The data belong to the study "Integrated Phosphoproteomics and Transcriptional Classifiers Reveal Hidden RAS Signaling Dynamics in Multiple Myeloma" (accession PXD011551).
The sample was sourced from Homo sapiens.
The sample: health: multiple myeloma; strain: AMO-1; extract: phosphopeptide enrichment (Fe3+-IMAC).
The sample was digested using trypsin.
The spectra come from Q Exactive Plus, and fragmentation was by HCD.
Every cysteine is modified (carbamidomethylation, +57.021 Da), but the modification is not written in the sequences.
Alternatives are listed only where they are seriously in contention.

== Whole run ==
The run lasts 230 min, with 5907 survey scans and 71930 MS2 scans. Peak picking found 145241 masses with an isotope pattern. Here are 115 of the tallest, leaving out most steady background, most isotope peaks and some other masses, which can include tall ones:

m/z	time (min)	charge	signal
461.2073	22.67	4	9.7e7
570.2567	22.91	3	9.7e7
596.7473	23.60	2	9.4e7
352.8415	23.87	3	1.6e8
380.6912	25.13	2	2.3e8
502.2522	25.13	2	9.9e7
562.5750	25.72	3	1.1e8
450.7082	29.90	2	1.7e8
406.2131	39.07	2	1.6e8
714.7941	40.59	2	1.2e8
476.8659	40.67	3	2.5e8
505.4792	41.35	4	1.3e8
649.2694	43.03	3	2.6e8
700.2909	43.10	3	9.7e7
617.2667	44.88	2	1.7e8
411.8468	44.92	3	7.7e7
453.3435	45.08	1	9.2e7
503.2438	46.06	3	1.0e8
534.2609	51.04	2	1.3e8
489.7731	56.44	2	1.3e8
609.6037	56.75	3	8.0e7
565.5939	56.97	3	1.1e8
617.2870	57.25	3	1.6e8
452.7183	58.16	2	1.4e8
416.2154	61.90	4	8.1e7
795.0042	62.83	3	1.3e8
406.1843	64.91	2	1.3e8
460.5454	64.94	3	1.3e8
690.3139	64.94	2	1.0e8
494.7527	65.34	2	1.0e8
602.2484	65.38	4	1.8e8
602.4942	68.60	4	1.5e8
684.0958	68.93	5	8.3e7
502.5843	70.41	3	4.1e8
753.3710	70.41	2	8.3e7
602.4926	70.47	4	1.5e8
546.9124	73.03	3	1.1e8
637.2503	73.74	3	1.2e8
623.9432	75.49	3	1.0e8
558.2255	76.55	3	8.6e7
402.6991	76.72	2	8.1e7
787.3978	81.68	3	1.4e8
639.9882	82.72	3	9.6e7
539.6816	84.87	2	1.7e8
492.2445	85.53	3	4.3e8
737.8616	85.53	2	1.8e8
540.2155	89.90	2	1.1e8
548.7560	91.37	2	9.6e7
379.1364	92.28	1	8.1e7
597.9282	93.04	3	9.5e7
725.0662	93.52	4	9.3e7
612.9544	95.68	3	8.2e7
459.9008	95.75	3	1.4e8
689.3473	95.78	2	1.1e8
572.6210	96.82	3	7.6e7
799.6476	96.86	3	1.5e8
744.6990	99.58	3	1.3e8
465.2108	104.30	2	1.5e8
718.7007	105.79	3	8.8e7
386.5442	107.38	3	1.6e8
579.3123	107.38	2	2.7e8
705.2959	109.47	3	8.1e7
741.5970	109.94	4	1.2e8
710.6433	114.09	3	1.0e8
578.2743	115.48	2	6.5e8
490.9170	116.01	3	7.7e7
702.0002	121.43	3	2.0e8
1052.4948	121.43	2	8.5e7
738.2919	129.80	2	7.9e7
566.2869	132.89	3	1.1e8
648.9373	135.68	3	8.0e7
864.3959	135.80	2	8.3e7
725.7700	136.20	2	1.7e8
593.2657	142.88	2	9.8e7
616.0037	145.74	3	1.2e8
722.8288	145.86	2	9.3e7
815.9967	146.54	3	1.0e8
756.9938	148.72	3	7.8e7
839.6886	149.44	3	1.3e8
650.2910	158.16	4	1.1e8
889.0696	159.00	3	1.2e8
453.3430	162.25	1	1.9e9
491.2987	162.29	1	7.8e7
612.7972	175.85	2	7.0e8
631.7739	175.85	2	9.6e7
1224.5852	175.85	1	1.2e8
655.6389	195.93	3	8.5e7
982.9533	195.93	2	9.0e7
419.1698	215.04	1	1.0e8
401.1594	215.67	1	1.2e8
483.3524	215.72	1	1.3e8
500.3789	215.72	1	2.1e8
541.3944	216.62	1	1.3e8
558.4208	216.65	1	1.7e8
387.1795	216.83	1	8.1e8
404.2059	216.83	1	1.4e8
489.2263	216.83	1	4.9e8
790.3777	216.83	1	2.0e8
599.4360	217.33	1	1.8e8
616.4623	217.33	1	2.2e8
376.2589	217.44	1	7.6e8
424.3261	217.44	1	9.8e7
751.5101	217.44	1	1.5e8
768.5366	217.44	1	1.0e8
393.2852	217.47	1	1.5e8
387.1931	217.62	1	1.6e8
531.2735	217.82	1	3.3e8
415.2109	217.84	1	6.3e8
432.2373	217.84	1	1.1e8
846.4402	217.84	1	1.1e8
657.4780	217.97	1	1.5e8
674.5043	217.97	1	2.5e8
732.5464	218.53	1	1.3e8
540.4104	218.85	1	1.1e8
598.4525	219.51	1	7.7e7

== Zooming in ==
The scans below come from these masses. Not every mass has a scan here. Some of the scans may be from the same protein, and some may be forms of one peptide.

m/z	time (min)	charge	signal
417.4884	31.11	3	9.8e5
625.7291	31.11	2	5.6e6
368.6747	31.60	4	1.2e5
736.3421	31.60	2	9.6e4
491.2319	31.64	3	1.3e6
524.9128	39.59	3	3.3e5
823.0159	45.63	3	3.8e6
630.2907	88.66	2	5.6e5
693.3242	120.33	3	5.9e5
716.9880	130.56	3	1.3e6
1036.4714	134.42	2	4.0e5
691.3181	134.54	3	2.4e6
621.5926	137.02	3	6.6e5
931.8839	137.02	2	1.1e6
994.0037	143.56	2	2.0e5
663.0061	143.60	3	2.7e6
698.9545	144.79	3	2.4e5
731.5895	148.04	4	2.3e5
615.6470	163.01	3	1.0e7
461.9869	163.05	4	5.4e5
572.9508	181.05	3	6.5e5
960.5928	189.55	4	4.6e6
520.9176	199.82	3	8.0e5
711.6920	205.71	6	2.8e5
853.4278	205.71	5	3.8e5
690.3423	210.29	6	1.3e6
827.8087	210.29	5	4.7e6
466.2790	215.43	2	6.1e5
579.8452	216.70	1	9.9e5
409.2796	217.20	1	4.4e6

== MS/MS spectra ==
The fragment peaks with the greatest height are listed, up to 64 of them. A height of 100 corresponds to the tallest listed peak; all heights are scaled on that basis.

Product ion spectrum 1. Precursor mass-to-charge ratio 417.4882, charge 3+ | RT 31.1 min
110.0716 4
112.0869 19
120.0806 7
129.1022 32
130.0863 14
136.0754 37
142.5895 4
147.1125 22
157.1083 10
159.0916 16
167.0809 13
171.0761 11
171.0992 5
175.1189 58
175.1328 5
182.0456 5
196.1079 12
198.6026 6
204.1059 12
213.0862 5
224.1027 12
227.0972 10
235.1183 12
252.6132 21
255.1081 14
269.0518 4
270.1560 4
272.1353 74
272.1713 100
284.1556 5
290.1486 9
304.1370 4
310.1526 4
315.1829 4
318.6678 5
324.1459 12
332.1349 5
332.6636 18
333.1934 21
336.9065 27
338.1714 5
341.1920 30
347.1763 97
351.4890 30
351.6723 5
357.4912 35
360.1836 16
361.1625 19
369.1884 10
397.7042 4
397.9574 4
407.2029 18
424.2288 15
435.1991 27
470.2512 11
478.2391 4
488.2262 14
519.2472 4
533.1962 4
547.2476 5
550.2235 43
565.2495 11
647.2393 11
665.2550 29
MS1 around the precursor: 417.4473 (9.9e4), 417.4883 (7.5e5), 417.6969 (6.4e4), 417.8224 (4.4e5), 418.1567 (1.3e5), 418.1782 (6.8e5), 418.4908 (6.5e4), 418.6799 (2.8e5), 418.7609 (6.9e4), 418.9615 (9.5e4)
Sequences that fit:
  RDYDDM[Oxidation]S[Phospho]PR	high
Source protein: Heterogeneous nuclear ribonucleoprotein K (HNRNPK, P61978)
Marked peaks: y1 (175.1189) | y2 (272.1713) | b2 (272.1353) | b3 (435.1991) | b4 (550.2235) | b5 (665.2550) | y1-H2O (157.1083) | y3-H3PO4 (341.1920) | y3-H3PO4++ (171.0992) | y4-H3PO4 (488.2262) | b2-NH3 (255.1081) | b4-NH3 (533.1962) | b5-H2O (647.2393) | a3 (407.2029) | immonium R-NH3 (112.0869) | immonium Y (136.0754)

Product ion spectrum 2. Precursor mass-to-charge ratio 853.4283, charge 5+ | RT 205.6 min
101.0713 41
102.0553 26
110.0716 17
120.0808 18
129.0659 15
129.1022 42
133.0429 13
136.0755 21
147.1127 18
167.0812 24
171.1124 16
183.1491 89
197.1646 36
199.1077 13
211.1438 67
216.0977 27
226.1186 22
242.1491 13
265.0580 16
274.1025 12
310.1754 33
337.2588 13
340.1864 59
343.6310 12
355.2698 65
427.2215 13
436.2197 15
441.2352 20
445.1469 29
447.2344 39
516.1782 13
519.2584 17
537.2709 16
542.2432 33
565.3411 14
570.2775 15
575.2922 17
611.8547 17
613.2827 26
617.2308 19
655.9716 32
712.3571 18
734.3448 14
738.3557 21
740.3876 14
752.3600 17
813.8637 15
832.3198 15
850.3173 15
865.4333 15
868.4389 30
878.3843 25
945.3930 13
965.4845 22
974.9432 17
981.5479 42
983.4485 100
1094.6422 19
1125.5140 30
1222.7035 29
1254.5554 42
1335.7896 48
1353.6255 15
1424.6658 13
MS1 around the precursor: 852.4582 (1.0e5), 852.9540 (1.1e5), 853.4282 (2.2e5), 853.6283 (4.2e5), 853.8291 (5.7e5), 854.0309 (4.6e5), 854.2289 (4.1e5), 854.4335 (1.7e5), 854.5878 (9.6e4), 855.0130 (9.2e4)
Sequences that fit:
  KIIPTLEEGLQLPS[Phospho]PTATSQLPLESDAVECLNYQHYK	medium
  KIIPTLEEGLQLPSPTATS[Phospho]QLPLESDAVECLNYQHYK	very low
  KIIPTLEEGLQLPSPT[Phospho]ATSQLPLESDAVECLNYQHYK	very low
  KIIPTLEEGLQLPSPTAT[Phospho]SQLPLESDAVECLNYQHYK	very low
Source protein: Heterogeneous nuclear ribonucleoprotein K (HNRNPK, P61978)
Marked peaks (best match): y1 (147.1127) | y2 (310.1754) | y3 (447.2344) | y4 (575.2922) | y5 (738.3557) | y7 (965.4845) | y8 (1125.5140) | y9 (1254.5554) | y10 (1353.6255) | y11 (1424.6658) | y13++ (813.8637) | y14++ (878.3843) | y16++ (983.4485) | y16+++ (655.9716) | b3 (355.2698) | b10 (1094.6422) | b11 (1222.7035) | b11++ (611.8547) | b12 (1335.7896) | y1-H2O (129.1022) | y16-NH3++ (974.9432) | b3-H2O (337.2588) | int. GL (171.1124) | int. IP-CO (183.1491) | int. PT (199.1077) | int. IP (211.1438) | int. SQ (216.0977) | int. LQ (242.1491) | int. PS[Phospho] (265.0580) | int. SDA (274.1025) | int. PLE (340.1864) | int. PLES (427.2215) | int. PTLE (441.2352) | int. LNYQ (519.2584) | int. PLESD (542.2432) | int. PTLEE (570.2775) | int. PLESDA (613.2827) | immonium Q (101.0713) | immonium E (102.0553) | immonium H (110.0716) | immonium C(cam) (133.0429) | immonium Y (136.0755)

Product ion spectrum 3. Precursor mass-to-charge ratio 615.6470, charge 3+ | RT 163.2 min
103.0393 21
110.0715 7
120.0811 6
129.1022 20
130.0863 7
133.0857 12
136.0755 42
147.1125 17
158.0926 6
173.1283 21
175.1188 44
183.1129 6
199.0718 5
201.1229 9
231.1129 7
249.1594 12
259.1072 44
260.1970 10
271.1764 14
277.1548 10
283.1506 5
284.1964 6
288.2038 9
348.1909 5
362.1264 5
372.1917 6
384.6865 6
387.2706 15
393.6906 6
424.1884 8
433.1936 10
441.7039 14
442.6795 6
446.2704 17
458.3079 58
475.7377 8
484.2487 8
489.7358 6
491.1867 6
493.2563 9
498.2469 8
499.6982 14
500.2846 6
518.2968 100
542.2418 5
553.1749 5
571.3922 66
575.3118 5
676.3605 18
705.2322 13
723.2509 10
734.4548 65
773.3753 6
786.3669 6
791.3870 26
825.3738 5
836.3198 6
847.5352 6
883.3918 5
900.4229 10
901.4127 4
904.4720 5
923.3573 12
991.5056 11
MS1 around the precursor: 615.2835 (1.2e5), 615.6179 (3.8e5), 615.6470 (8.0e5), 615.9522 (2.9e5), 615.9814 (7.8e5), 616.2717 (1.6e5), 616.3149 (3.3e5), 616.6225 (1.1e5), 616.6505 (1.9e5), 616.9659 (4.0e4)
Sequences that fit:
  KRTS[Phospho]SEDNLYLAVLR	low
  KRTSS[Phospho]EDNLYLAVLR	very low
  KRT[Phospho]SSEDNLYLAVLR	very low
Source protein: Isoform 4 of Plectin (PLEC, Q15149-4)
Marked peaks (best match): y1 (175.1188) | y2 (288.2038) | y3 (387.2706) | y4 (458.3079) | y5 (571.3922) | y6 (734.4548) | y7 (847.5352) | b7++ (442.6795) | b8++ (499.6982) | y1-NH3 (158.0926) | y2-NH3 (271.1764) | b7-H3PO4 (786.3669) | b7-H3PO4++ (393.6906) | b8-H3PO4 (900.4229) | b8-NH3++ (491.1867) | int. LAV (284.1964) | int. YLA (348.1909) | immonium Y (136.0755)

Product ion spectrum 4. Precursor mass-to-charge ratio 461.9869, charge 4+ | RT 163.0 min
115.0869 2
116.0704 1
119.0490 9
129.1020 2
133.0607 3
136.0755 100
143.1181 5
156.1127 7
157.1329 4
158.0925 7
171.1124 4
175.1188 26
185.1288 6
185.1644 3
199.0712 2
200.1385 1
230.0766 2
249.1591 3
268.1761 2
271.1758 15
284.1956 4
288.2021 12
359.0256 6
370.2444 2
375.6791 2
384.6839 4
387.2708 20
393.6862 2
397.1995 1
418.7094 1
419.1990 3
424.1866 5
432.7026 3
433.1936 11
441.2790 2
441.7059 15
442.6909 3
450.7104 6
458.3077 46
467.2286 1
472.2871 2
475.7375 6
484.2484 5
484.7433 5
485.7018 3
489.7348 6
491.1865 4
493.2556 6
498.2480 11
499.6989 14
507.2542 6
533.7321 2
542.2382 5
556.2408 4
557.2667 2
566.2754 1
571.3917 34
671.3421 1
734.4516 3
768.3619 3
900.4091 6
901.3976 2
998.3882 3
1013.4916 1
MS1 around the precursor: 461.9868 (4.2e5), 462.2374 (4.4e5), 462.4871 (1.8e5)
Sequences that fit:
  KRTSS[Phospho]EDNLYLAVLR	low
  KRTS[Phospho]SEDNLYLAVLR	low
  KRT[Phospho]SSEDNLYLAVLR	very low
Source protein: Isoform 4 of Plectin (PLEC, Q15149-4)
Marked peaks (best match): y1 (175.1188) | y2 (288.2021) | y3 (387.2708) | y4 (458.3077) | y5 (571.3917) | y6 (734.4516) | b8 (998.3882) | b8++ (499.6989) | b9++ (556.2408) | y1-NH3 (158.0925) | y2-NH3 (271.1758) | y3-NH3 (370.2444) | y4-NH3 (441.2790) | b2-NH3 (268.1761) | b6-H3PO4 (671.3421) | b7-H3PO4++ (393.6862) | b8-H3PO4 (900.4091) | b8-H3PO4++ (450.7104) | b8-NH3++ (491.1865) | b9-H3PO4 (1013.4916) | b9-H3PO4++ (507.2542) | int. AV-CO (143.1181) | int. LA-CO (157.1329) | int. AV (171.1124) | int. LA (185.1288) | int. DN (230.0766) | int. LAV (284.1956) | immonium Y (136.0755)

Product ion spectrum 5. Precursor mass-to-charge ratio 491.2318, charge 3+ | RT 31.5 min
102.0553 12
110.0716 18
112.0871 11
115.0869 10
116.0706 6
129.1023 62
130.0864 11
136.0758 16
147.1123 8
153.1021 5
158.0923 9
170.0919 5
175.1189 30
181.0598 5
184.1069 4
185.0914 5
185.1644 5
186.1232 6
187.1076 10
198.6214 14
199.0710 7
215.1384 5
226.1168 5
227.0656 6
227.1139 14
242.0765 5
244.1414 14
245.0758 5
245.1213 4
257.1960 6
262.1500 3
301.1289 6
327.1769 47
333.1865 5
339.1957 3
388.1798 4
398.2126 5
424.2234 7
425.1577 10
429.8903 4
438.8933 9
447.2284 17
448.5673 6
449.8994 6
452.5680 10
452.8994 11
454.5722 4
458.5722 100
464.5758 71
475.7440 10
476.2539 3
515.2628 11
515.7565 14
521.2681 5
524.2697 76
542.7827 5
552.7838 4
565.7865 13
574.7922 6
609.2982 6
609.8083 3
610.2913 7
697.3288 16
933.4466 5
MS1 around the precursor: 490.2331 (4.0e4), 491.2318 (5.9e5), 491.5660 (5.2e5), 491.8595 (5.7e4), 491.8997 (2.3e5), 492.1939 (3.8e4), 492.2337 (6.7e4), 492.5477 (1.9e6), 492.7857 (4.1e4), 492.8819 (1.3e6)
Sequences that fit:
  SRT[Phospho]PPRSYNASR	high
Source protein: Splicing regulatory glutamine/lysine-rich protein 1 (SREK1, Q8WXA9)
Marked peaks: y1 (175.1189) | y2 (262.1500) | y3 (333.1865) | y4 (447.2284) | y5 (610.2913) | y6 (697.3288) | y8++ (475.7440) | y9++ (524.2697) | b2 (244.1414) | b3 (425.1577) | b6++ (388.1798) | y1-NH3 (158.0923) | y2-NH3 (245.1213) | y8-NH3 (933.4466) | y9-H2O++ (515.2628) | y9-NH3++ (515.7565) | y10-H3PO4++ (565.7865) | b2-NH3 (227.1139) | b3-H3PO4 (327.1769) | b4-H3PO4 (424.2234) | b5-H2O++ (301.1289) | b6-H3PO4++ (339.1957) | b9-H3PO4++ (521.2681) | p-H3PO4+++ (458.5722) | immonium R-NH3 (112.0871) | immonium Y (136.0758)

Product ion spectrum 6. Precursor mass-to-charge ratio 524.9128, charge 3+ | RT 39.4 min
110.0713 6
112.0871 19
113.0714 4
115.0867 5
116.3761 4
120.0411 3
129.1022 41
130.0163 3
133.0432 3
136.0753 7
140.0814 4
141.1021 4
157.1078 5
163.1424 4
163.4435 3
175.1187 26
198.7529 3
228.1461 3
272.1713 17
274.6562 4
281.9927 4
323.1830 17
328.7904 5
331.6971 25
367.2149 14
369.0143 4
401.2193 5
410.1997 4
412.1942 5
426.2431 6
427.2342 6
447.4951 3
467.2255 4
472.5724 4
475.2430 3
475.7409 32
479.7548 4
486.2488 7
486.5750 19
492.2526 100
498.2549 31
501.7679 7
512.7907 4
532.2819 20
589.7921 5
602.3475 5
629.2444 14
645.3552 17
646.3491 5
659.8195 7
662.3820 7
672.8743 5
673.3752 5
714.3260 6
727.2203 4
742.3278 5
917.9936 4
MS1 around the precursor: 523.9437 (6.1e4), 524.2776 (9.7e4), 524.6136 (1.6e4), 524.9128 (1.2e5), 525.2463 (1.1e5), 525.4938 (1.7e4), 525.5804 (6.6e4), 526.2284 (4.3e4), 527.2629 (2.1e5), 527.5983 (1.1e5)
Sequences that fit:
  RAS[Phospho]DCGLAPHRPR	high
Source protein: SH2 domain-containing protein 5 (SH2D5, Q6ZV89)
Marked peaks: y1 (175.1187) | y2 (272.1713) | y5 (662.3820) | y5++ (331.6971) | y6++ (367.2149) | y9++ (532.2819) | y10++ (589.7921) | b2 (228.1461) | b6 (727.2203) | y1-H2O (157.1078) | y4-NH3++ (274.6562) | y5-NH3 (645.3552) | y5-NH3++ (323.1830) | y12-H3PO4++ (659.8195) | b4-H3PO4 (412.1942) | b6-H3PO4 (629.2444) | b7-H3PO4 (742.3278) | p-H3PO4+++ (492.2526) | immonium H (110.0713) | immonium R-NH3 (112.0871) | immonium C(cam) (133.0432)

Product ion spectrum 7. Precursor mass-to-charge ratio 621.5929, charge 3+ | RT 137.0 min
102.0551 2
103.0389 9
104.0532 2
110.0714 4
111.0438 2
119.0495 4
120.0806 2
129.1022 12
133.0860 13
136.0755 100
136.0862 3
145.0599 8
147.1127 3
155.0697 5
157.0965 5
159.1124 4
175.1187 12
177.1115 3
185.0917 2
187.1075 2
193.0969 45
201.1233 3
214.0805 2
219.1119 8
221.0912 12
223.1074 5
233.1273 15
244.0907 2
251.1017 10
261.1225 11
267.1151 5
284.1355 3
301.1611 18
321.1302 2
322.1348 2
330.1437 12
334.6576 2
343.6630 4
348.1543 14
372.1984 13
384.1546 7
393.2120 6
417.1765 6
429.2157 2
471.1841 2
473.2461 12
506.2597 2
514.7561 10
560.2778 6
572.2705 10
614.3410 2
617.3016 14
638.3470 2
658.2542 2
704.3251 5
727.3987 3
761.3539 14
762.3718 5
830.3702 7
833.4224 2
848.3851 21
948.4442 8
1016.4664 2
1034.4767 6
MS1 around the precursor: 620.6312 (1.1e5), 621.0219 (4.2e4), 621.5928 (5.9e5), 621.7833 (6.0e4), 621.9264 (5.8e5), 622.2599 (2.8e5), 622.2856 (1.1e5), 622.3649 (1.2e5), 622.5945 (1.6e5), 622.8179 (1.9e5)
Sequences that fit:
  GYYSPYSVSGSGSTAGS[Phospho]R	high
Source protein: Isoform 4 of Plectin (PLEC, Q15149-4) (or a close relative)
Marked peaks: y1 (175.1187) | y6 (658.2542) | b2 (221.0912) | b3 (384.1546) | b4 (471.1841) | y3-H3PO4 (301.1611) | y4-H3PO4 (372.1984) | y5-H3PO4 (473.2461) | y6-H3PO4 (560.2778) | y7-H3PO4 (617.3016) | y8-H3PO4 (704.3251) | y9-H3PO4 (761.3539) | y10-H3PO4 (848.3851) | y12-H3PO4 (1034.4767) | a2 (193.0969) | int. SG (145.0599) | int. SP-CO (157.0965) | int. SV-CO (159.1124) | int. SP (185.0917) | int. SV (187.1075) | int. YS-CO (223.1074) | int. PY-CO (233.1273) | int. YS (251.1017) | int. PY (261.1225) | int. YSP-H2O (330.1437) | int. YSP (348.1543) | immonium Y (136.0755)

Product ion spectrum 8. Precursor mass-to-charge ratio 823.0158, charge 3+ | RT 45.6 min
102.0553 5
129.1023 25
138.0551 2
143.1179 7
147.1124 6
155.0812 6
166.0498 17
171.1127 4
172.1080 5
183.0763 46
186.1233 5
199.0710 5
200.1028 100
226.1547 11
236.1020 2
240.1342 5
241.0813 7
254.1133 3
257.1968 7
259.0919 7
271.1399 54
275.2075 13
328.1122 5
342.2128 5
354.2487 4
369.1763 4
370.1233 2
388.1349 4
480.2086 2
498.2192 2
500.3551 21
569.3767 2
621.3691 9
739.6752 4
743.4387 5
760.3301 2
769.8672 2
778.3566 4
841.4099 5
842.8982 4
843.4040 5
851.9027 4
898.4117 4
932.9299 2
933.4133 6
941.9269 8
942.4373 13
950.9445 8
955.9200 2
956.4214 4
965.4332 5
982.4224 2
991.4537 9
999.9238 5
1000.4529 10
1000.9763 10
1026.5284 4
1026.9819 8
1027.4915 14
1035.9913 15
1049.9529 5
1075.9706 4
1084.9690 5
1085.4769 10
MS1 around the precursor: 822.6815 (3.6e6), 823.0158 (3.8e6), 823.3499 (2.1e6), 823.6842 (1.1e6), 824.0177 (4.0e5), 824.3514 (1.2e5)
Sequences that fit:
  EEEEVGFDWSDRNT[Phospho]NMTAKK at M+1	very low
  EEEEVGFDWS[Phospho]DRNTNMTAKK at M+1	very low
  EEEEVGFDWSDRNTNMT[Phospho]AKK at M+1	very low
Source protein: Isoform 4 of Plectin (PLEC, Q15149-4) (or a close relative), if the peptide is right
Marked peaks (best match): y1 (147.1124) | y2 (275.2075) | b2 (259.0919) | b3 (388.1349) | y1-H2O (129.1023) | y2-H2O (257.1968) | b2-H2O (241.0813) | b3-H2O (370.1233) | a1 (102.0553)

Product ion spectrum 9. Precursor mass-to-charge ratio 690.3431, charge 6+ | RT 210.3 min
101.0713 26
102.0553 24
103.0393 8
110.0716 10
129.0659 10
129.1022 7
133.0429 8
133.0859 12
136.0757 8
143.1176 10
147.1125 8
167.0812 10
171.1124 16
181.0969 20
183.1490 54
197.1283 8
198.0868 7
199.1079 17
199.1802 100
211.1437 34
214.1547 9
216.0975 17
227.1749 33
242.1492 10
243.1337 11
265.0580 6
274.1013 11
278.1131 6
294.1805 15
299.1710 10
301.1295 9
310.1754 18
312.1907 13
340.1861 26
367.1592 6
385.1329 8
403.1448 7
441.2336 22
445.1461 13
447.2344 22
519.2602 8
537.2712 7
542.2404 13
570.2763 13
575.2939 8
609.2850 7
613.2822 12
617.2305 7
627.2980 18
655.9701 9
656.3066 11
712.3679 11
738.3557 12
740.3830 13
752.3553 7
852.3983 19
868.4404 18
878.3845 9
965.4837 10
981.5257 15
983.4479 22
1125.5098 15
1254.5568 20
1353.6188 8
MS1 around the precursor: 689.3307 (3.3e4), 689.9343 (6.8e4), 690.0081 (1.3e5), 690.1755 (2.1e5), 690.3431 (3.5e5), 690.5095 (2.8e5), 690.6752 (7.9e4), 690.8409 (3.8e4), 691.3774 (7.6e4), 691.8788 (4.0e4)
Sequences that fit:
  IIPTLEEGLQLPS[Phospho]PTATSQLPLESDAVECLNYQHYK at M+2	low
  IIPTLEEGLQLPSPTATS[Phospho]QLPLESDAVECLNYQHYK at M+2	very low
  IIPT[Phospho]LEEGLQLPSPTATSQLPLESDAVECLNYQHYK at M+2	very low
  IIPTLEEGLQLPSPT[Phospho]ATSQLPLESDAVECLNYQHYK at M+2	very low
Source protein: Heterogeneous nuclear ribonucleoprotein K (HNRNPK, P61978), if the peptide is right
Marked peaks (best match): y1 (147.1125) | y2 (310.1754) | y3 (447.2344) | y4 (575.2939) | y5 (738.3557) | y6 (852.3983) | y7 (965.4837) | y8 (1125.5098) | y9 (1254.5568) | y10 (1353.6188) | y14++ (878.3845) | y16++ (983.4479) | y16+++ (655.9701) | b2 (227.1749) | y1-H2O (129.1022) | a2 (199.1802) | int. SDA (274.1013) | int. IPT-H2O (294.1805) | int. GLQ (299.1710) | int. IPT (312.1907) | int. PLE (340.1861) | int. ESDA (403.1448) | int. PTLE (441.2336) | int. PTLEE (570.2763) | int. PLESDA (613.2822) | int. PTLEEG (627.2980) | immonium Q (101.0713) | immonium E (102.0553) | immonium H (110.0716) | immonium C(cam) (133.0429) | immonium Y (136.0757) | y16+++ 13C (656.3066)

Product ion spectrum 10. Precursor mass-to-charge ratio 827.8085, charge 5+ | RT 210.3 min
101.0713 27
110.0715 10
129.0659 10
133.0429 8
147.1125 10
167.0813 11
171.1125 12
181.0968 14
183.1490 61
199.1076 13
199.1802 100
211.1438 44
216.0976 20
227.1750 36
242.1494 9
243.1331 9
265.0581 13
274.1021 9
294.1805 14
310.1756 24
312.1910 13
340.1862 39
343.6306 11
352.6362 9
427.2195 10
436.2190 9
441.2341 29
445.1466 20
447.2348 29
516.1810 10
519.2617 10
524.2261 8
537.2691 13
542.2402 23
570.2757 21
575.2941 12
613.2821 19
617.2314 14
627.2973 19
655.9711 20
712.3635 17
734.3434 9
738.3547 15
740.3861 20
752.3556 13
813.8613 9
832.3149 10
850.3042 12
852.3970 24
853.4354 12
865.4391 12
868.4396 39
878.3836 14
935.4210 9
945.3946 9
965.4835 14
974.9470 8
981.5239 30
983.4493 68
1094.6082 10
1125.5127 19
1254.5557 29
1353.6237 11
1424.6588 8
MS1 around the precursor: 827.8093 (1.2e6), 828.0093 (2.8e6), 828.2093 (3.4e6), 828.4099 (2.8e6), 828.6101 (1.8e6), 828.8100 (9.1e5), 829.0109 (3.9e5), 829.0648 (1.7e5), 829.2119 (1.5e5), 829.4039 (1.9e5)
Sequences that fit:
  IIPTLEEGLQLPS[Phospho]PTATSQLPLESDAVECLNYQHYK	medium
  IIPTLEEGLQLPSPTATS[Phospho]QLPLESDAVECLNYQHYK	very low
  IIPTLEEGLQLPSPT[Phospho]ATSQLPLESDAVECLNYQHYK	very low
  IIPTLEEGLQLPSPTAT[Phospho]SQLPLESDAVECLNYQHYK	very low
Source protein: Heterogeneous nuclear ribonucleoprotein K (HNRNPK, P61978)
Marked peaks (best match): y1 (147.1125) | y2 (310.1756) | y3 (447.2348) | y4 (575.2941) | y5 (738.3547) | y6 (852.3970) | y7 (965.4835) | y8 (1125.5127) | y9 (1254.5557) | y10 (1353.6237) | y11 (1424.6588) | y13++ (813.8613) | y14++ (878.3836) | y16++ (983.4493) | y16+++ (655.9711) | b2 (227.1750) | b10 (1094.6082) | y16-NH3++ (974.9470) | a2 (199.1802) | int. SDA (274.1021) | int. IPT-H2O (294.1805) | int. IPT (312.1910) | int. PLE (340.1862) | int. PLES (427.2195) | int. PTLE (441.2341) | int. PTLEE (570.2757) | int. PLESDA (613.2821) | int. PTLEEG (627.2973) | immonium Q (101.0713) | immonium H (110.0715) | immonium C(cam) (133.0429)

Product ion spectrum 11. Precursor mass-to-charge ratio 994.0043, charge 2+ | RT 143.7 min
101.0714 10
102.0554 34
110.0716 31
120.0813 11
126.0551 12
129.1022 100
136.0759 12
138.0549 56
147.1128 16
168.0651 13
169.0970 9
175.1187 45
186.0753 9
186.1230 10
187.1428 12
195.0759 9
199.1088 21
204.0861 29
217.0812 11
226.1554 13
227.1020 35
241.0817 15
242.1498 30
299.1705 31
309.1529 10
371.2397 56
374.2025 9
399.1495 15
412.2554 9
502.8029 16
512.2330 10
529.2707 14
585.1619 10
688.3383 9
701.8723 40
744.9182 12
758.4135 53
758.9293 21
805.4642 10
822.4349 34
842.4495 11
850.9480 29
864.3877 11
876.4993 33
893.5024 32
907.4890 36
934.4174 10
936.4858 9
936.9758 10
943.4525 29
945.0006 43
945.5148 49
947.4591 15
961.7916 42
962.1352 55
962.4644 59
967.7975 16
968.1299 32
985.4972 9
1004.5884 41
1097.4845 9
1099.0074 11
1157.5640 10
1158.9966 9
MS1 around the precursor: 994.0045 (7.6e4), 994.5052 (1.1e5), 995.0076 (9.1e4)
Sequences that fit:
  TLRPLSHAKS[Phospho]EAELQGLG	high
Source protein: SH2 domain-containing protein 5 (SH2D5, Q6ZV89)
Marked peaks: y4 (374.2025) | b3 (371.2397) | b7 (805.4642) | b8 (876.4993) | b9 (1004.5884) | b9++ (502.8029) | b13-H3PO4++ (701.8723) | b14-H3PO4++ (758.4135) | b15-H3PO4++ (822.4349) | b16-H3PO4++ (850.9480) | b17-H3PO4++ (907.4890) | a2 (187.1428) | p-H3PO4++ (945.0006) | p-NH3++ (985.4972) | int. LQG (299.1705) | int. LQGL (412.2554) | immonium Q (101.0714) | immonium E (102.0554) | immonium H (110.0716)

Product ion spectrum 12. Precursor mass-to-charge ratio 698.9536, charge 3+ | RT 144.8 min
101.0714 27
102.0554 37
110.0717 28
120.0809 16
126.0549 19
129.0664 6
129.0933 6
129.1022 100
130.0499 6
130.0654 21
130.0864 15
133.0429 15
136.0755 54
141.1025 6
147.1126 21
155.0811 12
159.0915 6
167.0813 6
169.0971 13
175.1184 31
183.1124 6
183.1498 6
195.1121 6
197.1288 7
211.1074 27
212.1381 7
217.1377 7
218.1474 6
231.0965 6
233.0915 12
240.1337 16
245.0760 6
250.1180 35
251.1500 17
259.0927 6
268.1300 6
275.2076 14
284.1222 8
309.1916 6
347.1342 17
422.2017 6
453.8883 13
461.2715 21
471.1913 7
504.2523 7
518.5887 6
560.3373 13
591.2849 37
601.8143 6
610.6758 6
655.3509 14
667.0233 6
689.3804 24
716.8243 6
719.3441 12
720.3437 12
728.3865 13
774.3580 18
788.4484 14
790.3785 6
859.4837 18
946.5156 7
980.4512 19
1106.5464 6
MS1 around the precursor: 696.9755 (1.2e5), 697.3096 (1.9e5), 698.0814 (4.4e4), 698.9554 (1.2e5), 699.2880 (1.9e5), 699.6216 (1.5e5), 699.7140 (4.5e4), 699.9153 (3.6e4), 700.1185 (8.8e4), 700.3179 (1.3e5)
Sequences that fit:
  NYS[Phospho]WDDQCSAVEVGEKK	fairly high
Source protein: Zinc finger FYVE domain-containing protein 9 (ZFYVE9, O95405)
Marked peaks: y1 (147.1126) | y2 (275.2076) | y4 (461.2715) | y5 (560.3373) | y6 (689.3804) | y7 (788.4484) | y8 (859.4837) | y9 (946.5156) | y10 (1106.5464) | y1-H2O (129.1022) | y1-NH3 (130.0864) | b3-H3PO4 (347.1342) | a2 (250.1180) | immonium Q (101.0714) | immonium E (102.0554) | immonium C(cam) (133.0429) | immonium Y (136.0755) | immonium W (159.0915)

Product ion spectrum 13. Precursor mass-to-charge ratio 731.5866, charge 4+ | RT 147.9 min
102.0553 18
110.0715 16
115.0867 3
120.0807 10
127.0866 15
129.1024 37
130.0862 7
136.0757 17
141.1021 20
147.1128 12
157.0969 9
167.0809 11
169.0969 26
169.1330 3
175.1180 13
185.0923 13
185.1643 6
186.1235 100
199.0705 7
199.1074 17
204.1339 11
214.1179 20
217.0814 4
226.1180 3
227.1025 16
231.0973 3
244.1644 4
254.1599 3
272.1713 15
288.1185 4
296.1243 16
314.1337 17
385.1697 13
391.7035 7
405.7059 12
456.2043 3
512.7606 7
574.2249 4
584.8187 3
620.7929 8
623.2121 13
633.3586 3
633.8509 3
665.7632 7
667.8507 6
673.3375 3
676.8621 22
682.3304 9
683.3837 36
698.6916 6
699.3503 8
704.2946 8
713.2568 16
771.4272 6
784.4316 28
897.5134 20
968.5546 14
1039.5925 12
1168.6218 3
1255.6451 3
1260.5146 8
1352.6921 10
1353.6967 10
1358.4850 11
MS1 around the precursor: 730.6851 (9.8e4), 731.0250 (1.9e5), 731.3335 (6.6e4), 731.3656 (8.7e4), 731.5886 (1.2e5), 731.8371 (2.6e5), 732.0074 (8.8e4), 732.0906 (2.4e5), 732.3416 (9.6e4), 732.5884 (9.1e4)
Sequences that fit:
  NVPESSPHS[Phospho]PCEGLPSEAALTPRPEGK	low
  NVPESS[Phospho]PHSPCEGLPSEAALTPRPEGK	very low
  NVPES[Phospho]SPHSPCEGLPSEAALTPRPEGK	very low
Source protein: Zinc finger SWIM domain-containing protein 8 (ZSWIM8, A7E2V4)
Marked peaks (best match): y1 (147.1128) | y2 (204.1339) | y6 (683.3837) | y7 (784.4316) | y8 (897.5134) | y9 (968.5546) | y10 (1039.5925) | y11 (1168.6218) | y11++ (584.8187) | y12 (1255.6451) | y13++ (676.8621) | b2 (214.1179) | y1-H2O (129.1024) | y1-NH3 (130.0862) | y13-H2O++ (667.8507) | a2 (186.1235) | int. SP-CO (157.0969) | int. SP-H2O (167.0809) | int. SP (185.0923) | int. ES-H2O (199.0705) | int. TP (199.1074) | int. ES (217.0814) | int. PE (227.1025) | int. PR (254.1599) | int. SEA (288.1185) | int. PES-H2O (296.1243) | int. PES (314.1337) | int. PSEA (385.1697) | immonium E (102.0553) | immonium H (110.0715)

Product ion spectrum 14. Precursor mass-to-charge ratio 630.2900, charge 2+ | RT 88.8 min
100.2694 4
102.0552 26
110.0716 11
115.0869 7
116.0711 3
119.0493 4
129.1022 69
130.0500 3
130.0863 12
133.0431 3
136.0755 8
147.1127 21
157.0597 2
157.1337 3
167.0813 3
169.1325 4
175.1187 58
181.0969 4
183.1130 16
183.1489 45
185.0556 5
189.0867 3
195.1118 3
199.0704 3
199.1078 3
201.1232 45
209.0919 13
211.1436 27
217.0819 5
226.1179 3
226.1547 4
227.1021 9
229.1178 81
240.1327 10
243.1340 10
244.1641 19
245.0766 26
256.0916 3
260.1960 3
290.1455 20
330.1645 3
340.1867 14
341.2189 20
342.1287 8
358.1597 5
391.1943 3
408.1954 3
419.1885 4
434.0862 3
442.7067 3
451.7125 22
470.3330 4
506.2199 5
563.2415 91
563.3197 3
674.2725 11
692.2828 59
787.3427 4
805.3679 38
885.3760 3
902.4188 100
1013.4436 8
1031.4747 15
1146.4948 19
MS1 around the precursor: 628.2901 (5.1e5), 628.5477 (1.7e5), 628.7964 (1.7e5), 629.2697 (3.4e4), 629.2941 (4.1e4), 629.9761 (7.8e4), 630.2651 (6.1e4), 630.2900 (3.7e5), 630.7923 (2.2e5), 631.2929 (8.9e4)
Sequences that fit:
  IDEPLEGSEDR	high
Source protein: Heterogeneous nuclear ribonucleoprotein K (HNRNPK, P61978)
Marked peaks: y1 (175.1187) | y2 (290.1455) | y3 (419.1885) | y4 (506.2199) | y5 (563.2415) | y6 (692.2828) | y7 (805.3679) | y8 (902.4188) | y8++ (451.7125) | y10 (1146.4948) | b2 (229.1178) | b3 (358.1597) | y6-H2O (674.2725) | y8-H2O++ (442.7067) | y9-H2O (1013.4436) | a2 (201.1232) | a3 (330.1645) | int. PL-CO (183.1489) | int. SE-CO (189.0867) | int. SE-H2O (199.0704) | int. EP-CO (199.1078) | int. EP-H2O (209.0919) | int. PL (211.1436) | int. SE (217.0819) | int. EP (227.1021) | int. LE (243.1340) | int. DE (245.0766) | int. EPL (340.1867) | int. DEP (342.1287) | immonium E (102.0552)

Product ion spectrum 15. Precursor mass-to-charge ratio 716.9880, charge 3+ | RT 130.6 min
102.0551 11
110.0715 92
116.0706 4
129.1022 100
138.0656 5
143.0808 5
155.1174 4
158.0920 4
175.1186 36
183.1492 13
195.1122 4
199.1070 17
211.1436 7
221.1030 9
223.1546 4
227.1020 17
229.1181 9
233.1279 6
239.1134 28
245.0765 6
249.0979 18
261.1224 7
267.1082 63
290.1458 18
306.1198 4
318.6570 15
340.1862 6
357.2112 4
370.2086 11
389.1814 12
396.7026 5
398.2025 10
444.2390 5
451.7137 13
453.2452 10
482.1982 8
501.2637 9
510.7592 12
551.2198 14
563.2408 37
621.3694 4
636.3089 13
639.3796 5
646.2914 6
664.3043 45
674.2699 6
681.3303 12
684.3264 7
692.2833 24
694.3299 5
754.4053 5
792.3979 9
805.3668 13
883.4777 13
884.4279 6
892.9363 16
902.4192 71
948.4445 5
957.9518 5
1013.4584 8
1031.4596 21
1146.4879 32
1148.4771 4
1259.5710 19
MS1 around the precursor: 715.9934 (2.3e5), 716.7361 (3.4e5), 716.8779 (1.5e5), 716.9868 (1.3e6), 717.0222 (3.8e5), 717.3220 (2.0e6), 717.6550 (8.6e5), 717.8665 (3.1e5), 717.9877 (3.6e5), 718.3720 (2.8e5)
Compared with scan 14, this peptide measures about 889.38 Da heavier. Recurring here: that scan's y1, y2, y5, y6, y7, y8, y8++ and y10.
Sequences that fit:
  HESGAS[Phospho]IKIDEPLEGSEDR	fairly high
Source protein: Heterogeneous nuclear ribonucleoprotein K (HNRNPK, P61978)
Marked peaks: y1 (175.1186) | y2 (290.1458) | y5 (563.2408) | y6 (692.2833) | y7 (805.3668) | y8 (902.4192) | y8++ (451.7137) | y9 (1031.4596) | y10 (1146.4879) | y11 (1259.5710) | b2 (267.1082) | b5 (482.1982) | y1-NH3 (158.0920) | y6-H2O (674.2699) | y9-H2O (1013.4584) | y17-H3PO4++ (892.9363) | b2-H2O (249.0979) | b6-H3PO4 (551.2198) | b7-H3PO4 (664.3043) | b8-H3PO4 (792.3979) | b8-H3PO4++ (396.7026) | b9-H3PO4++ (453.2452) | b10-H3PO4++ (510.7592) | a2 (239.1134) | p-H3PO4+++ (684.3264) | int. PL-CO (183.1492) | int. EP-CO (199.1070) | int. PL (211.1436) | int. EP (227.1020) | int. ID (229.1181) | int. DE (245.0765) | int. EPL (340.1862) | int. KID (357.2112) | immonium E (102.0551) | immonium H (110.0715)

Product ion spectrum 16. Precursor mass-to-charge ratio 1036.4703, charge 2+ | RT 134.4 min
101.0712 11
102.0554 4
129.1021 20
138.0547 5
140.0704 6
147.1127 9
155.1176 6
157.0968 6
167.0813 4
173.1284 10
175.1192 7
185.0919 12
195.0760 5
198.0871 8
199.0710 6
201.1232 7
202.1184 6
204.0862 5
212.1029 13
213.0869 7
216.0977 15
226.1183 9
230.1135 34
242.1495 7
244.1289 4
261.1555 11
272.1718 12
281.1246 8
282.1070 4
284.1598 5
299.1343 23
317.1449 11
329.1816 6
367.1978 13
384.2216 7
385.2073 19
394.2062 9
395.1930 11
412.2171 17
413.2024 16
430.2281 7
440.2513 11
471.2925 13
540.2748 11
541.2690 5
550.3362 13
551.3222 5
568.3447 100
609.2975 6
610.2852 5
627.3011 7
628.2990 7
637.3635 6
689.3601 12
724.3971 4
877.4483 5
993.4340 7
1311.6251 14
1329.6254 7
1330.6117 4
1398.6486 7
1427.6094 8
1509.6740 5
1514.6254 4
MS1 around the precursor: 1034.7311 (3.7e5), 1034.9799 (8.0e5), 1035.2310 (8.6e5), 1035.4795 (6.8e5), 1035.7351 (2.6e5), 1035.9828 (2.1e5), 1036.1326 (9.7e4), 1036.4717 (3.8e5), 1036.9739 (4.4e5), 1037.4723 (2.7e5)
Sequences that fit:
  QTSIQSPSSYGNSS[Phospho]PPLNK	fairly high
Source protein: Tumor protein 63 (TP63, Q9H3D4)
Marked peaks: y1 (147.1127) | y2 (261.1555) | y4 (471.2925) | y5 (568.3447) | y9 (993.4340) | y13 (1427.6094) | b2 (230.1135) | b3 (317.1449) | b4 (430.2281) | y1-H2O (129.1021) | y2-NH3 (244.1289) | y5-NH3 (551.3222) | y6-H3PO4 (637.3635) | y7-H3PO4 (724.3971) | b2-H2O (212.1029) | b2-NH3 (213.0869) | b3-H2O (299.1343) | b4-H2O (412.2171) | b4-NH3 (413.2024) | b5-H2O (540.2748) | b6-NH3 (628.2990) | a1 (101.0712) | a2 (202.1184) | int. SP-CO (157.0968) | int. SP-H2O (167.0813) | int. SI-CO (173.1284) | int. SP (185.0919) | int. QS-H2O (198.0871) | int. SI (201.1232) | int. QS (216.0977) | int. IQ (242.1495) | int. SIQ (329.1816)

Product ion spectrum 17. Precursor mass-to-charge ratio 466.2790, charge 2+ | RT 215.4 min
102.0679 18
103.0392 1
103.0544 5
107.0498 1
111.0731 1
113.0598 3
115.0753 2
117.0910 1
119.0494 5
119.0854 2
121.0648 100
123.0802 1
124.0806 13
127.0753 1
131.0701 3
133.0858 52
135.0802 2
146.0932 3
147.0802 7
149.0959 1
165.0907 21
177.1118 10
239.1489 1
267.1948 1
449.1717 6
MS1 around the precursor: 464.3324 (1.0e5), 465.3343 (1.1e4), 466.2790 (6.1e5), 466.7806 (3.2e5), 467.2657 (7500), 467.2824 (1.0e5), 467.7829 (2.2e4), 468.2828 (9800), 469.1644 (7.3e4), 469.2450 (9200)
Sequences that fit: unknown

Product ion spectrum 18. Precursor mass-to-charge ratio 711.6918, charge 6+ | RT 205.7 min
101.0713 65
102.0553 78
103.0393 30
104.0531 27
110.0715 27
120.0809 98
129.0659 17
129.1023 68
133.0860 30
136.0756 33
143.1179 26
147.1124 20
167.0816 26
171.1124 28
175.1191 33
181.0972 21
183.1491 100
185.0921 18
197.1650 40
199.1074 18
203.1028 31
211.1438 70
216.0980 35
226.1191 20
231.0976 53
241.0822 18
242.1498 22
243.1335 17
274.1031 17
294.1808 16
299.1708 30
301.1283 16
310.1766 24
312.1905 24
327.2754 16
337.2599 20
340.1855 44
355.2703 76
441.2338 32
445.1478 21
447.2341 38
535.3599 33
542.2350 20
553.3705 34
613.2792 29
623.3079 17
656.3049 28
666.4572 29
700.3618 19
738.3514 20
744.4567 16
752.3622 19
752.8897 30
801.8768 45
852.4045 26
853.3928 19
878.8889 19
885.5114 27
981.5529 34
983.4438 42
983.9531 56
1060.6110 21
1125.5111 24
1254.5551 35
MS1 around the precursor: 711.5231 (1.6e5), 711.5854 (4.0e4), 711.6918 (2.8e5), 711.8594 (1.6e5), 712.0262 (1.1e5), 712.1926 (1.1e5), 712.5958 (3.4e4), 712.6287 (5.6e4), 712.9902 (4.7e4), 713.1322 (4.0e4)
Sequences that fit:
  KIIPTLEEGLQLPS[Phospho]PTATSQLPLESDAVECLNYQHYK at M+2	medium
  KIIPTLEEGLQLPSPTATS[Phospho]QLPLESDAVECLNYQHYK at M+2	very low
  KIIPTLEEGLQLPSPT[Phospho]ATSQLPLESDAVECLNYQHYK at M+2	very low
  KIIPTLEEGLQLPSPTAT[Phospho]SQLPLESDAVECLNYQHYK at M+2	very low
Source protein: Heterogeneous nuclear ribonucleoprotein K (HNRNPK, P61978)
Marked peaks (best match): y1 (147.1124) | y2 (310.1766) | y3 (447.2341) | y5 (738.3514) | y6 (852.4045) | y8 (1125.5111) | y9 (1254.5551) | y16++ (983.4438) | b3 (355.2703) | b5 (553.3705) | b6 (666.4572) | b9 (981.5529) | y1-H2O (129.1023) | b3-H2O (337.2599) | b5-H2O (535.3599) | a3 (327.2754) | int. SDA (274.1031) | int. IPT-H2O (294.1808) | int. GLQ (299.1708) | int. IPT (312.1905) | int. PLE (340.1855) | int. PTLE (441.2338) | int. PLESDA (613.2792) | immonium Q (101.0713) | immonium E (102.0553) | immonium H (110.0715) | immonium Y (136.0756) | y16++ 13C (983.9531)

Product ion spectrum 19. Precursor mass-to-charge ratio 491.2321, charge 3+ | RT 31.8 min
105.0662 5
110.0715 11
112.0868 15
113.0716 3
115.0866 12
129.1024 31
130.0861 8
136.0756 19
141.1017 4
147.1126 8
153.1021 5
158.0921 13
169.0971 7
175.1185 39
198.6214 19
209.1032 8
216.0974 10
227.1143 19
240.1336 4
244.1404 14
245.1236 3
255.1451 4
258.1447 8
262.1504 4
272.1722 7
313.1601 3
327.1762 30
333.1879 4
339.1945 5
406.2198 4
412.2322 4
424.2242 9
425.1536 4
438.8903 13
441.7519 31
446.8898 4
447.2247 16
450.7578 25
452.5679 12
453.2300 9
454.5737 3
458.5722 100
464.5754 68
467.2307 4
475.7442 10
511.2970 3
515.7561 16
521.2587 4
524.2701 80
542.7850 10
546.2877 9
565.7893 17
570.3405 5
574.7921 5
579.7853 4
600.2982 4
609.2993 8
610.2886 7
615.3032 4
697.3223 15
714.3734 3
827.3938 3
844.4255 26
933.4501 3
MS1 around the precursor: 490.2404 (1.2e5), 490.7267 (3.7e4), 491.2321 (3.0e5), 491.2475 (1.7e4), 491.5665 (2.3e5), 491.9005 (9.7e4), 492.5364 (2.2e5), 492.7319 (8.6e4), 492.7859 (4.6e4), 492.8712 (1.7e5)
The same precursor as scan 5 and at about the same time. Recurring here: scan 5's y1, y2, y3, y4, y5, y6, y8++ and y9++.
Sequences that fit:
  SRT[Phospho]PPRSYNASR	high
Source protein: Splicing regulatory glutamine/lysine-rich protein 1 (SREK1, Q8WXA9)
Marked peaks: y1 (175.1185) | y2 (262.1504) | y3 (333.1879) | y4 (447.2247) | y5 (610.2886) | y6 (697.3223) | y8++ (475.7442) | y9++ (524.2701) | b2 (244.1404) | b3 (425.1536) | y1-NH3 (158.0921) | y2-NH3 (245.1236) | y8-NH3 (933.4501) | y8-NH3++ (467.2307) | y9-NH3++ (515.7561) | y10-H3PO4++ (565.7893) | b2-NH3 (227.1143) | b3-H3PO4 (327.1762) | b4-H3PO4 (424.2242) | b6-H3PO4++ (339.1945) | b9-H3PO4++ (521.2587) | b11-H3PO4++ (600.2982) | p-H3PO4+++ (458.5722) | immonium R-NH3 (112.0868) | immonium Y (136.0756)

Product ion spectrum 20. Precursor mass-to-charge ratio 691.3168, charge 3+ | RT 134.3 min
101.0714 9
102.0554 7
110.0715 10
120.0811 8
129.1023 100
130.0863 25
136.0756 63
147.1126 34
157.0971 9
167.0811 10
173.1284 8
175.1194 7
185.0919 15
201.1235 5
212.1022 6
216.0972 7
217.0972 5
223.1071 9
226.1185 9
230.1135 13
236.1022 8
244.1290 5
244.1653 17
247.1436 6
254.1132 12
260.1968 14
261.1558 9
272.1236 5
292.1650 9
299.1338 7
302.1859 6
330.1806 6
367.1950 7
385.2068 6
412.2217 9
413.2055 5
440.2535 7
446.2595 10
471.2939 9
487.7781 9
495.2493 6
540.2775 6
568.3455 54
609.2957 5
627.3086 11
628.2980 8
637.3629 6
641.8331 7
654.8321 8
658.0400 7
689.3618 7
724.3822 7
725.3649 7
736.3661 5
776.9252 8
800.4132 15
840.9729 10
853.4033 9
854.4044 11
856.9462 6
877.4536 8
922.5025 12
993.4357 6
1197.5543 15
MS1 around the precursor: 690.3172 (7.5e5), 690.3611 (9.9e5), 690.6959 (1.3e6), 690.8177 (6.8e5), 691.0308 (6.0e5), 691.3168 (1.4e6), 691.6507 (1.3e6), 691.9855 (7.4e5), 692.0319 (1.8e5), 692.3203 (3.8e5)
The same neutral mass as scan 16, in a different charge state and at about the same time. Shared peaks include that scan's b2, y1, y2, y4, y5 and y9.
Sequences that fit:
  QTSIQSPSSYGNSS[Phospho]PPLNK	medium
  QTSIQSPSSYGNS[Phospho]SPPLNK	very low
Source protein: Tumor protein 63 (TP63, Q9H3D4)
Marked peaks (best match): y1 (147.1126) | y2 (261.1558) | y4 (471.2939) | y5 (568.3455) | y9 (993.4357) | b2 (230.1135) | y1-H2O (129.1023) | y1-NH3 (130.0863) | y2-NH3 (244.1290) | y6-H3PO4 (637.3629) | b2-H2O (212.1022) | b3-H2O (299.1338) | b4-H2O (412.2217) | b4-NH3 (413.2055) | b5-H2O (540.2775) | b6-H2O (627.3086) | b6-NH3 (628.2980) | a1 (101.0714) | int. SPS-H2O (254.1132) | int. SPS (272.1236) | immonium Y (136.0756)

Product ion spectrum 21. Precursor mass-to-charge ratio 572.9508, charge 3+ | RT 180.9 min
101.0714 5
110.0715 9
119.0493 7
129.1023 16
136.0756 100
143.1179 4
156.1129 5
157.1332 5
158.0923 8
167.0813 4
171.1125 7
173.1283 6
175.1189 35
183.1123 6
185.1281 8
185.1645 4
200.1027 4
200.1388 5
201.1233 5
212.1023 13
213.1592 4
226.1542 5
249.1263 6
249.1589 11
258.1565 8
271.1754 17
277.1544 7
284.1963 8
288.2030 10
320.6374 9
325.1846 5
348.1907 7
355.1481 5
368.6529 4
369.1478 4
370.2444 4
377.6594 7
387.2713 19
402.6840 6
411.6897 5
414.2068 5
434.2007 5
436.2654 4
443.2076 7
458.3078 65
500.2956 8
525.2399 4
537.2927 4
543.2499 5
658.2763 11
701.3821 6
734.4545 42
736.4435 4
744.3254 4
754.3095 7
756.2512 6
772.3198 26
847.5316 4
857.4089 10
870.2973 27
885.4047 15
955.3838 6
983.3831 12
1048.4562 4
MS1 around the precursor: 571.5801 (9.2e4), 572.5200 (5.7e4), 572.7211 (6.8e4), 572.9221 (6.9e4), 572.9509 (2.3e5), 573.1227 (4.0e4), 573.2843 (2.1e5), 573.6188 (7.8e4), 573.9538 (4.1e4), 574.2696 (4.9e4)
Sequences that fit:
  RTS[Phospho]SEDNLYLAVLR	low
  RTSS[Phospho]EDNLYLAVLR	low
Source protein: Isoform 4 of Plectin (PLEC, Q15149-4)
Marked peaks (best match): y1 (175.1189) | y2 (288.2030) | y3 (387.2713) | y4 (458.3078) | y6 (734.4545) | y7 (847.5316) | b2 (258.1565) | b6 (756.2512) | b7 (870.2973) | b8 (983.3831) | y1-NH3 (158.0923) | y2-NH3 (271.1754) | y3-NH3 (370.2444) | b4-H3PO4 (414.2068) | b5-H3PO4 (543.2499) | b6-H3PO4 (658.2763) | b7-H3PO4 (772.3198) | b8-H3PO4 (885.4047) | b8-H3PO4++ (443.2076) | a8 (955.3838) | int. AV-CO (143.1179) | int. LA-CO (157.1332) | int. AV (171.1125) | int. LA (185.1281) | int. VL-CO (185.1645) | int. VL (213.1592) | int. LY-CO (249.1589) | int. LY (277.1544) | int. LAV (284.1963) | int. YLA (348.1907) | immonium Y (136.0756)

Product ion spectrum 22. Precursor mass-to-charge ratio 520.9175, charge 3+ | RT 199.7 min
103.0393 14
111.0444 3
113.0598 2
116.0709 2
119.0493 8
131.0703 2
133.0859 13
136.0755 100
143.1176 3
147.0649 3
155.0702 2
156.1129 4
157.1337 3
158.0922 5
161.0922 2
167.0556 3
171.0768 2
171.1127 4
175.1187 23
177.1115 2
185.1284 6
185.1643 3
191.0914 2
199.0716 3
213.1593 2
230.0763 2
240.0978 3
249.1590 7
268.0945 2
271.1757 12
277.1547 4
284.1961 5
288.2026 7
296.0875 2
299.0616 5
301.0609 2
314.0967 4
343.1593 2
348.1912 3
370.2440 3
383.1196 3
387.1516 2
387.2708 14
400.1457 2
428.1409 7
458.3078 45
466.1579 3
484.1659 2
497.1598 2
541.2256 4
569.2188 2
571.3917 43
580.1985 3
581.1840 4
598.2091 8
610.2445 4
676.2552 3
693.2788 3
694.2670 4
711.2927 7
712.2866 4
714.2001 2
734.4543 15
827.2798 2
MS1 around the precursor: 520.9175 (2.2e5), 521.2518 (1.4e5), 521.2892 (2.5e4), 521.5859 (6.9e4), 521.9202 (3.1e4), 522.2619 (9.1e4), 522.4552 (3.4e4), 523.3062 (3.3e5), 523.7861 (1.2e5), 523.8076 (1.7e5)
Sequences that fit:
  TS[Phospho]SEDNLYLAVLR	low
  TSS[Phospho]EDNLYLAVLR	very low
  T[Phospho]SSEDNLYLAVLR	very low
Source protein: Isoform 4 of Plectin (PLEC, Q15149-4)
Marked peaks (best match): y1 (175.1187) | y2 (288.2026) | y3 (387.2708) | y4 (458.3078) | y5 (571.3917) | y6 (734.4543) | b6 (714.2001) | b7 (827.2798) | y1-NH3 (158.0922) | y2-NH3 (271.1757) | y3-NH3 (370.2440) | b2-H3PO4 (171.0768) | b4-H3PO4 (387.1516) | int. AV-CO (143.1176) | int. LA-CO (157.1337) | int. AV (171.1127) | int. LA (185.1284) | int. VL-CO (185.1643) | int. VL (213.1593) | int. DN (230.0763) | int. LY-CO (249.1590) | int. LY (277.1547) | int. LAV (284.1961) | int. DNL (343.1593) | int. YLA (348.1912) | immonium Y (136.0755)

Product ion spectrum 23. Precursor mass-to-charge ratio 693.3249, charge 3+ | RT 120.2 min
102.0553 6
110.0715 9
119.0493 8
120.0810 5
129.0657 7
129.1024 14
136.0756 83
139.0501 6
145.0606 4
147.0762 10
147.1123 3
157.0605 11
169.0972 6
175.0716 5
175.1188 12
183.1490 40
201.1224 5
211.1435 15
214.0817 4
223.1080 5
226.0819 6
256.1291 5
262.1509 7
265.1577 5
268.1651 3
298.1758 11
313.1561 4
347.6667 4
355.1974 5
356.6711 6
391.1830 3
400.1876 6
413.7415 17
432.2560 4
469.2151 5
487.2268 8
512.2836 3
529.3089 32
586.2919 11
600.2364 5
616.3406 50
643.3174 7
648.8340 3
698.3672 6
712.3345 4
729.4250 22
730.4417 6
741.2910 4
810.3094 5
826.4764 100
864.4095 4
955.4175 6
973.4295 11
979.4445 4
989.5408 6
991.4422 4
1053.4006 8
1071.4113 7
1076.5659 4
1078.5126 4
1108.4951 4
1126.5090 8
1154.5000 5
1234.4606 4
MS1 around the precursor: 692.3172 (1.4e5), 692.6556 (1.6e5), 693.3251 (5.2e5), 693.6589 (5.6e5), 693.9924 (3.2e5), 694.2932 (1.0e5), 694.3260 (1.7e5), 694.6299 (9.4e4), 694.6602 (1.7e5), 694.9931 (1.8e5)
Sequences that fit:
  S[Phospho]RSSSVGSSSSYPISPAVSR	very low
  SRS[Phospho]SSVGSSSSYPISPAVSR	very low
  SRSS[Phospho]SVGSSSSYPISPAVSR	very low
  SRSSS[Phospho]VGSSSSYPISPAVSR	very low
Source protein: Isoform 4 of Plectin (PLEC, Q15149-4) (or a close relative)
Marked peaks (best match): y1 (175.1188) | y2 (262.1509) | y4 (432.2560) | y5 (529.3089) | y5++ (265.1577) | y6 (616.3406) | y7 (729.4250) | y8 (826.4764) | y8++ (413.7415) | y9 (989.5408) | y10 (1076.5659) | b7 (741.2910) | y5-NH3 (512.2836) | b5-H3PO4 (487.2268) | b6-H3PO4 (586.2919) | b7-H3PO4 (643.3174) | b8-H2O (810.3094) | b11-H3PO4 (991.4422) | b11-H2O (1071.4113) | b12-H3PO4 (1154.5000) | int. GS (145.0606) | int. SS-CO (147.0762) | int. SS-H2O (157.0605) | int. PA (169.0972) | int. SS (175.0716) | int. PI-CO (183.1490) | int. IS (201.1224) | int. PI (211.1435) | int. SPA (256.1291) | int. PAV (268.1651) | int. PIS (298.1758) | int. SPAV (355.1974) | immonium Y (136.0756)

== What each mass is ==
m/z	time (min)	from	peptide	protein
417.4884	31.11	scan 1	RDYDDM[Oxidation]S[Phospho]PR	HNRNPK
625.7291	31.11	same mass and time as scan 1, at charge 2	RDYDDM[Oxidation]S[Phospho]PR	HNRNPK
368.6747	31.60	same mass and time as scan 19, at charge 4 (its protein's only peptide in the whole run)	SRT[Phospho]PPRSYNASR	SREK1 (rests on one peptide)
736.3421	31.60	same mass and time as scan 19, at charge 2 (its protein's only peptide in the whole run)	SRT[Phospho]PPRSYNASR	SREK1 (rests on one peptide)
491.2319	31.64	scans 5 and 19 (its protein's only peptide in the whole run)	SRT[Phospho]PPRSYNASR	SREK1 (rests on one peptide)
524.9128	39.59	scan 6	RAS[Phospho]DCGLAPHRPR	SH2D5
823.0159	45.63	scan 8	EEEEVGFDWSDRNT[Phospho]NMTAKK at M+1 (only a guess)	PLEC (or a close relative), if the peptide is right
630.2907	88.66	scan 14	IDEPLEGSEDR	HNRNPK
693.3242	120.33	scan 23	S[Phospho]RSSSVGSSSSYPISPAVSR (site uncertain)	PLEC (or a close relative)
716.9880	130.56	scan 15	HESGAS[Phospho]IKIDEPLEGSEDR	HNRNPK
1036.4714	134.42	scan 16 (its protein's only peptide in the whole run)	QTSIQSPSSYGNSS[Phospho]PPLNK	TP63 (rests on one peptide)
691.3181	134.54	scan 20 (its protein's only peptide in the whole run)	QTSIQSPSSYGNSS[Phospho]PPLNK (site uncertain)	TP63 (rests on one peptide)
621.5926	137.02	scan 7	GYYSPYSVSGSGSTAGS[Phospho]R	PLEC (or a close relative)
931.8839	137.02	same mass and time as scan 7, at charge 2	GYYSPYSVSGSGSTAGS[Phospho]R	PLEC (or a close relative)
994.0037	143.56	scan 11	TLRPLSHAKS[Phospho]EAELQGLG	SH2D5
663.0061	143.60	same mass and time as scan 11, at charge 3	TLRPLSHAKS[Phospho]EAELQGLG	SH2D5
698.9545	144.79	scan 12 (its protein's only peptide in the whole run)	NYS[Phospho]WDDQCSAVEVGEKK	ZFYVE9 (rests on one peptide)
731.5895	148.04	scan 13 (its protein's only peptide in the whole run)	NVPESSPHS[Phospho]PCEGLPSEAALTPRPEGK (site uncertain)	ZSWIM8 (rests on one peptide)
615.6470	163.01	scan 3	KRTS[Phospho]SEDNLYLAVLR (site uncertain)	PLEC
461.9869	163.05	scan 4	KRTSS[Phospho]EDNLYLAVLR (site uncertain)	PLEC
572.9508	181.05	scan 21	RTS[Phospho]SEDNLYLAVLR (site uncertain)	PLEC
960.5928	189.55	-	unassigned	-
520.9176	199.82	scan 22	TS[Phospho]SEDNLYLAVLR (site uncertain)	PLEC
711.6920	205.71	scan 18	KIIPTLEEGLQLPS[Phospho]PTATSQLPLESDAVECLNYQHYK at M+2 (site uncertain)	HNRNPK
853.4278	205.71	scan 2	KIIPTLEEGLQLPS[Phospho]PTATSQLPLESDAVECLNYQHYK (site uncertain)	HNRNPK
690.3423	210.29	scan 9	IIPTLEEGLQLPS[Phospho]PTATSQLPLESDAVECLNYQHYK at M+2 (uncertain)	HNRNPK, if the peptide is right
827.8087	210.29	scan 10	IIPTLEEGLQLPS[Phospho]PTATSQLPLESDAVECLNYQHYK (site uncertain)	HNRNPK
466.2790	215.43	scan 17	unassigned	-
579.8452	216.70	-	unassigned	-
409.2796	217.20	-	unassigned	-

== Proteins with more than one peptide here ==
- Scans 1, 2, 10, 14, 15 and 18: 5 peptides of Heterogeneous nuclear ribonucleoprotein K (HNRNPK, P61978). These scans cover residues 103-139, 278-286 and 415-433 of its 463 residues. Scan 9 may belong here too.
- Scans 3, 4, 7, 21, 22 and 23: 5 peptides of Isoform 4 of Plectin (PLEC, Q15149-4). These scans cover residues 17-31, 4245-4264 and 4473-4490 of its 4547 residues. 2 of the peptides could also come from a close relative. Scan 8 may belong here too.
- Scans 6 and 11: 2 peptides of SH2 domain-containing protein 5 (SH2D5, Q6ZV89). These scans cover residues 10-22 and 406-423 of its 423 residues.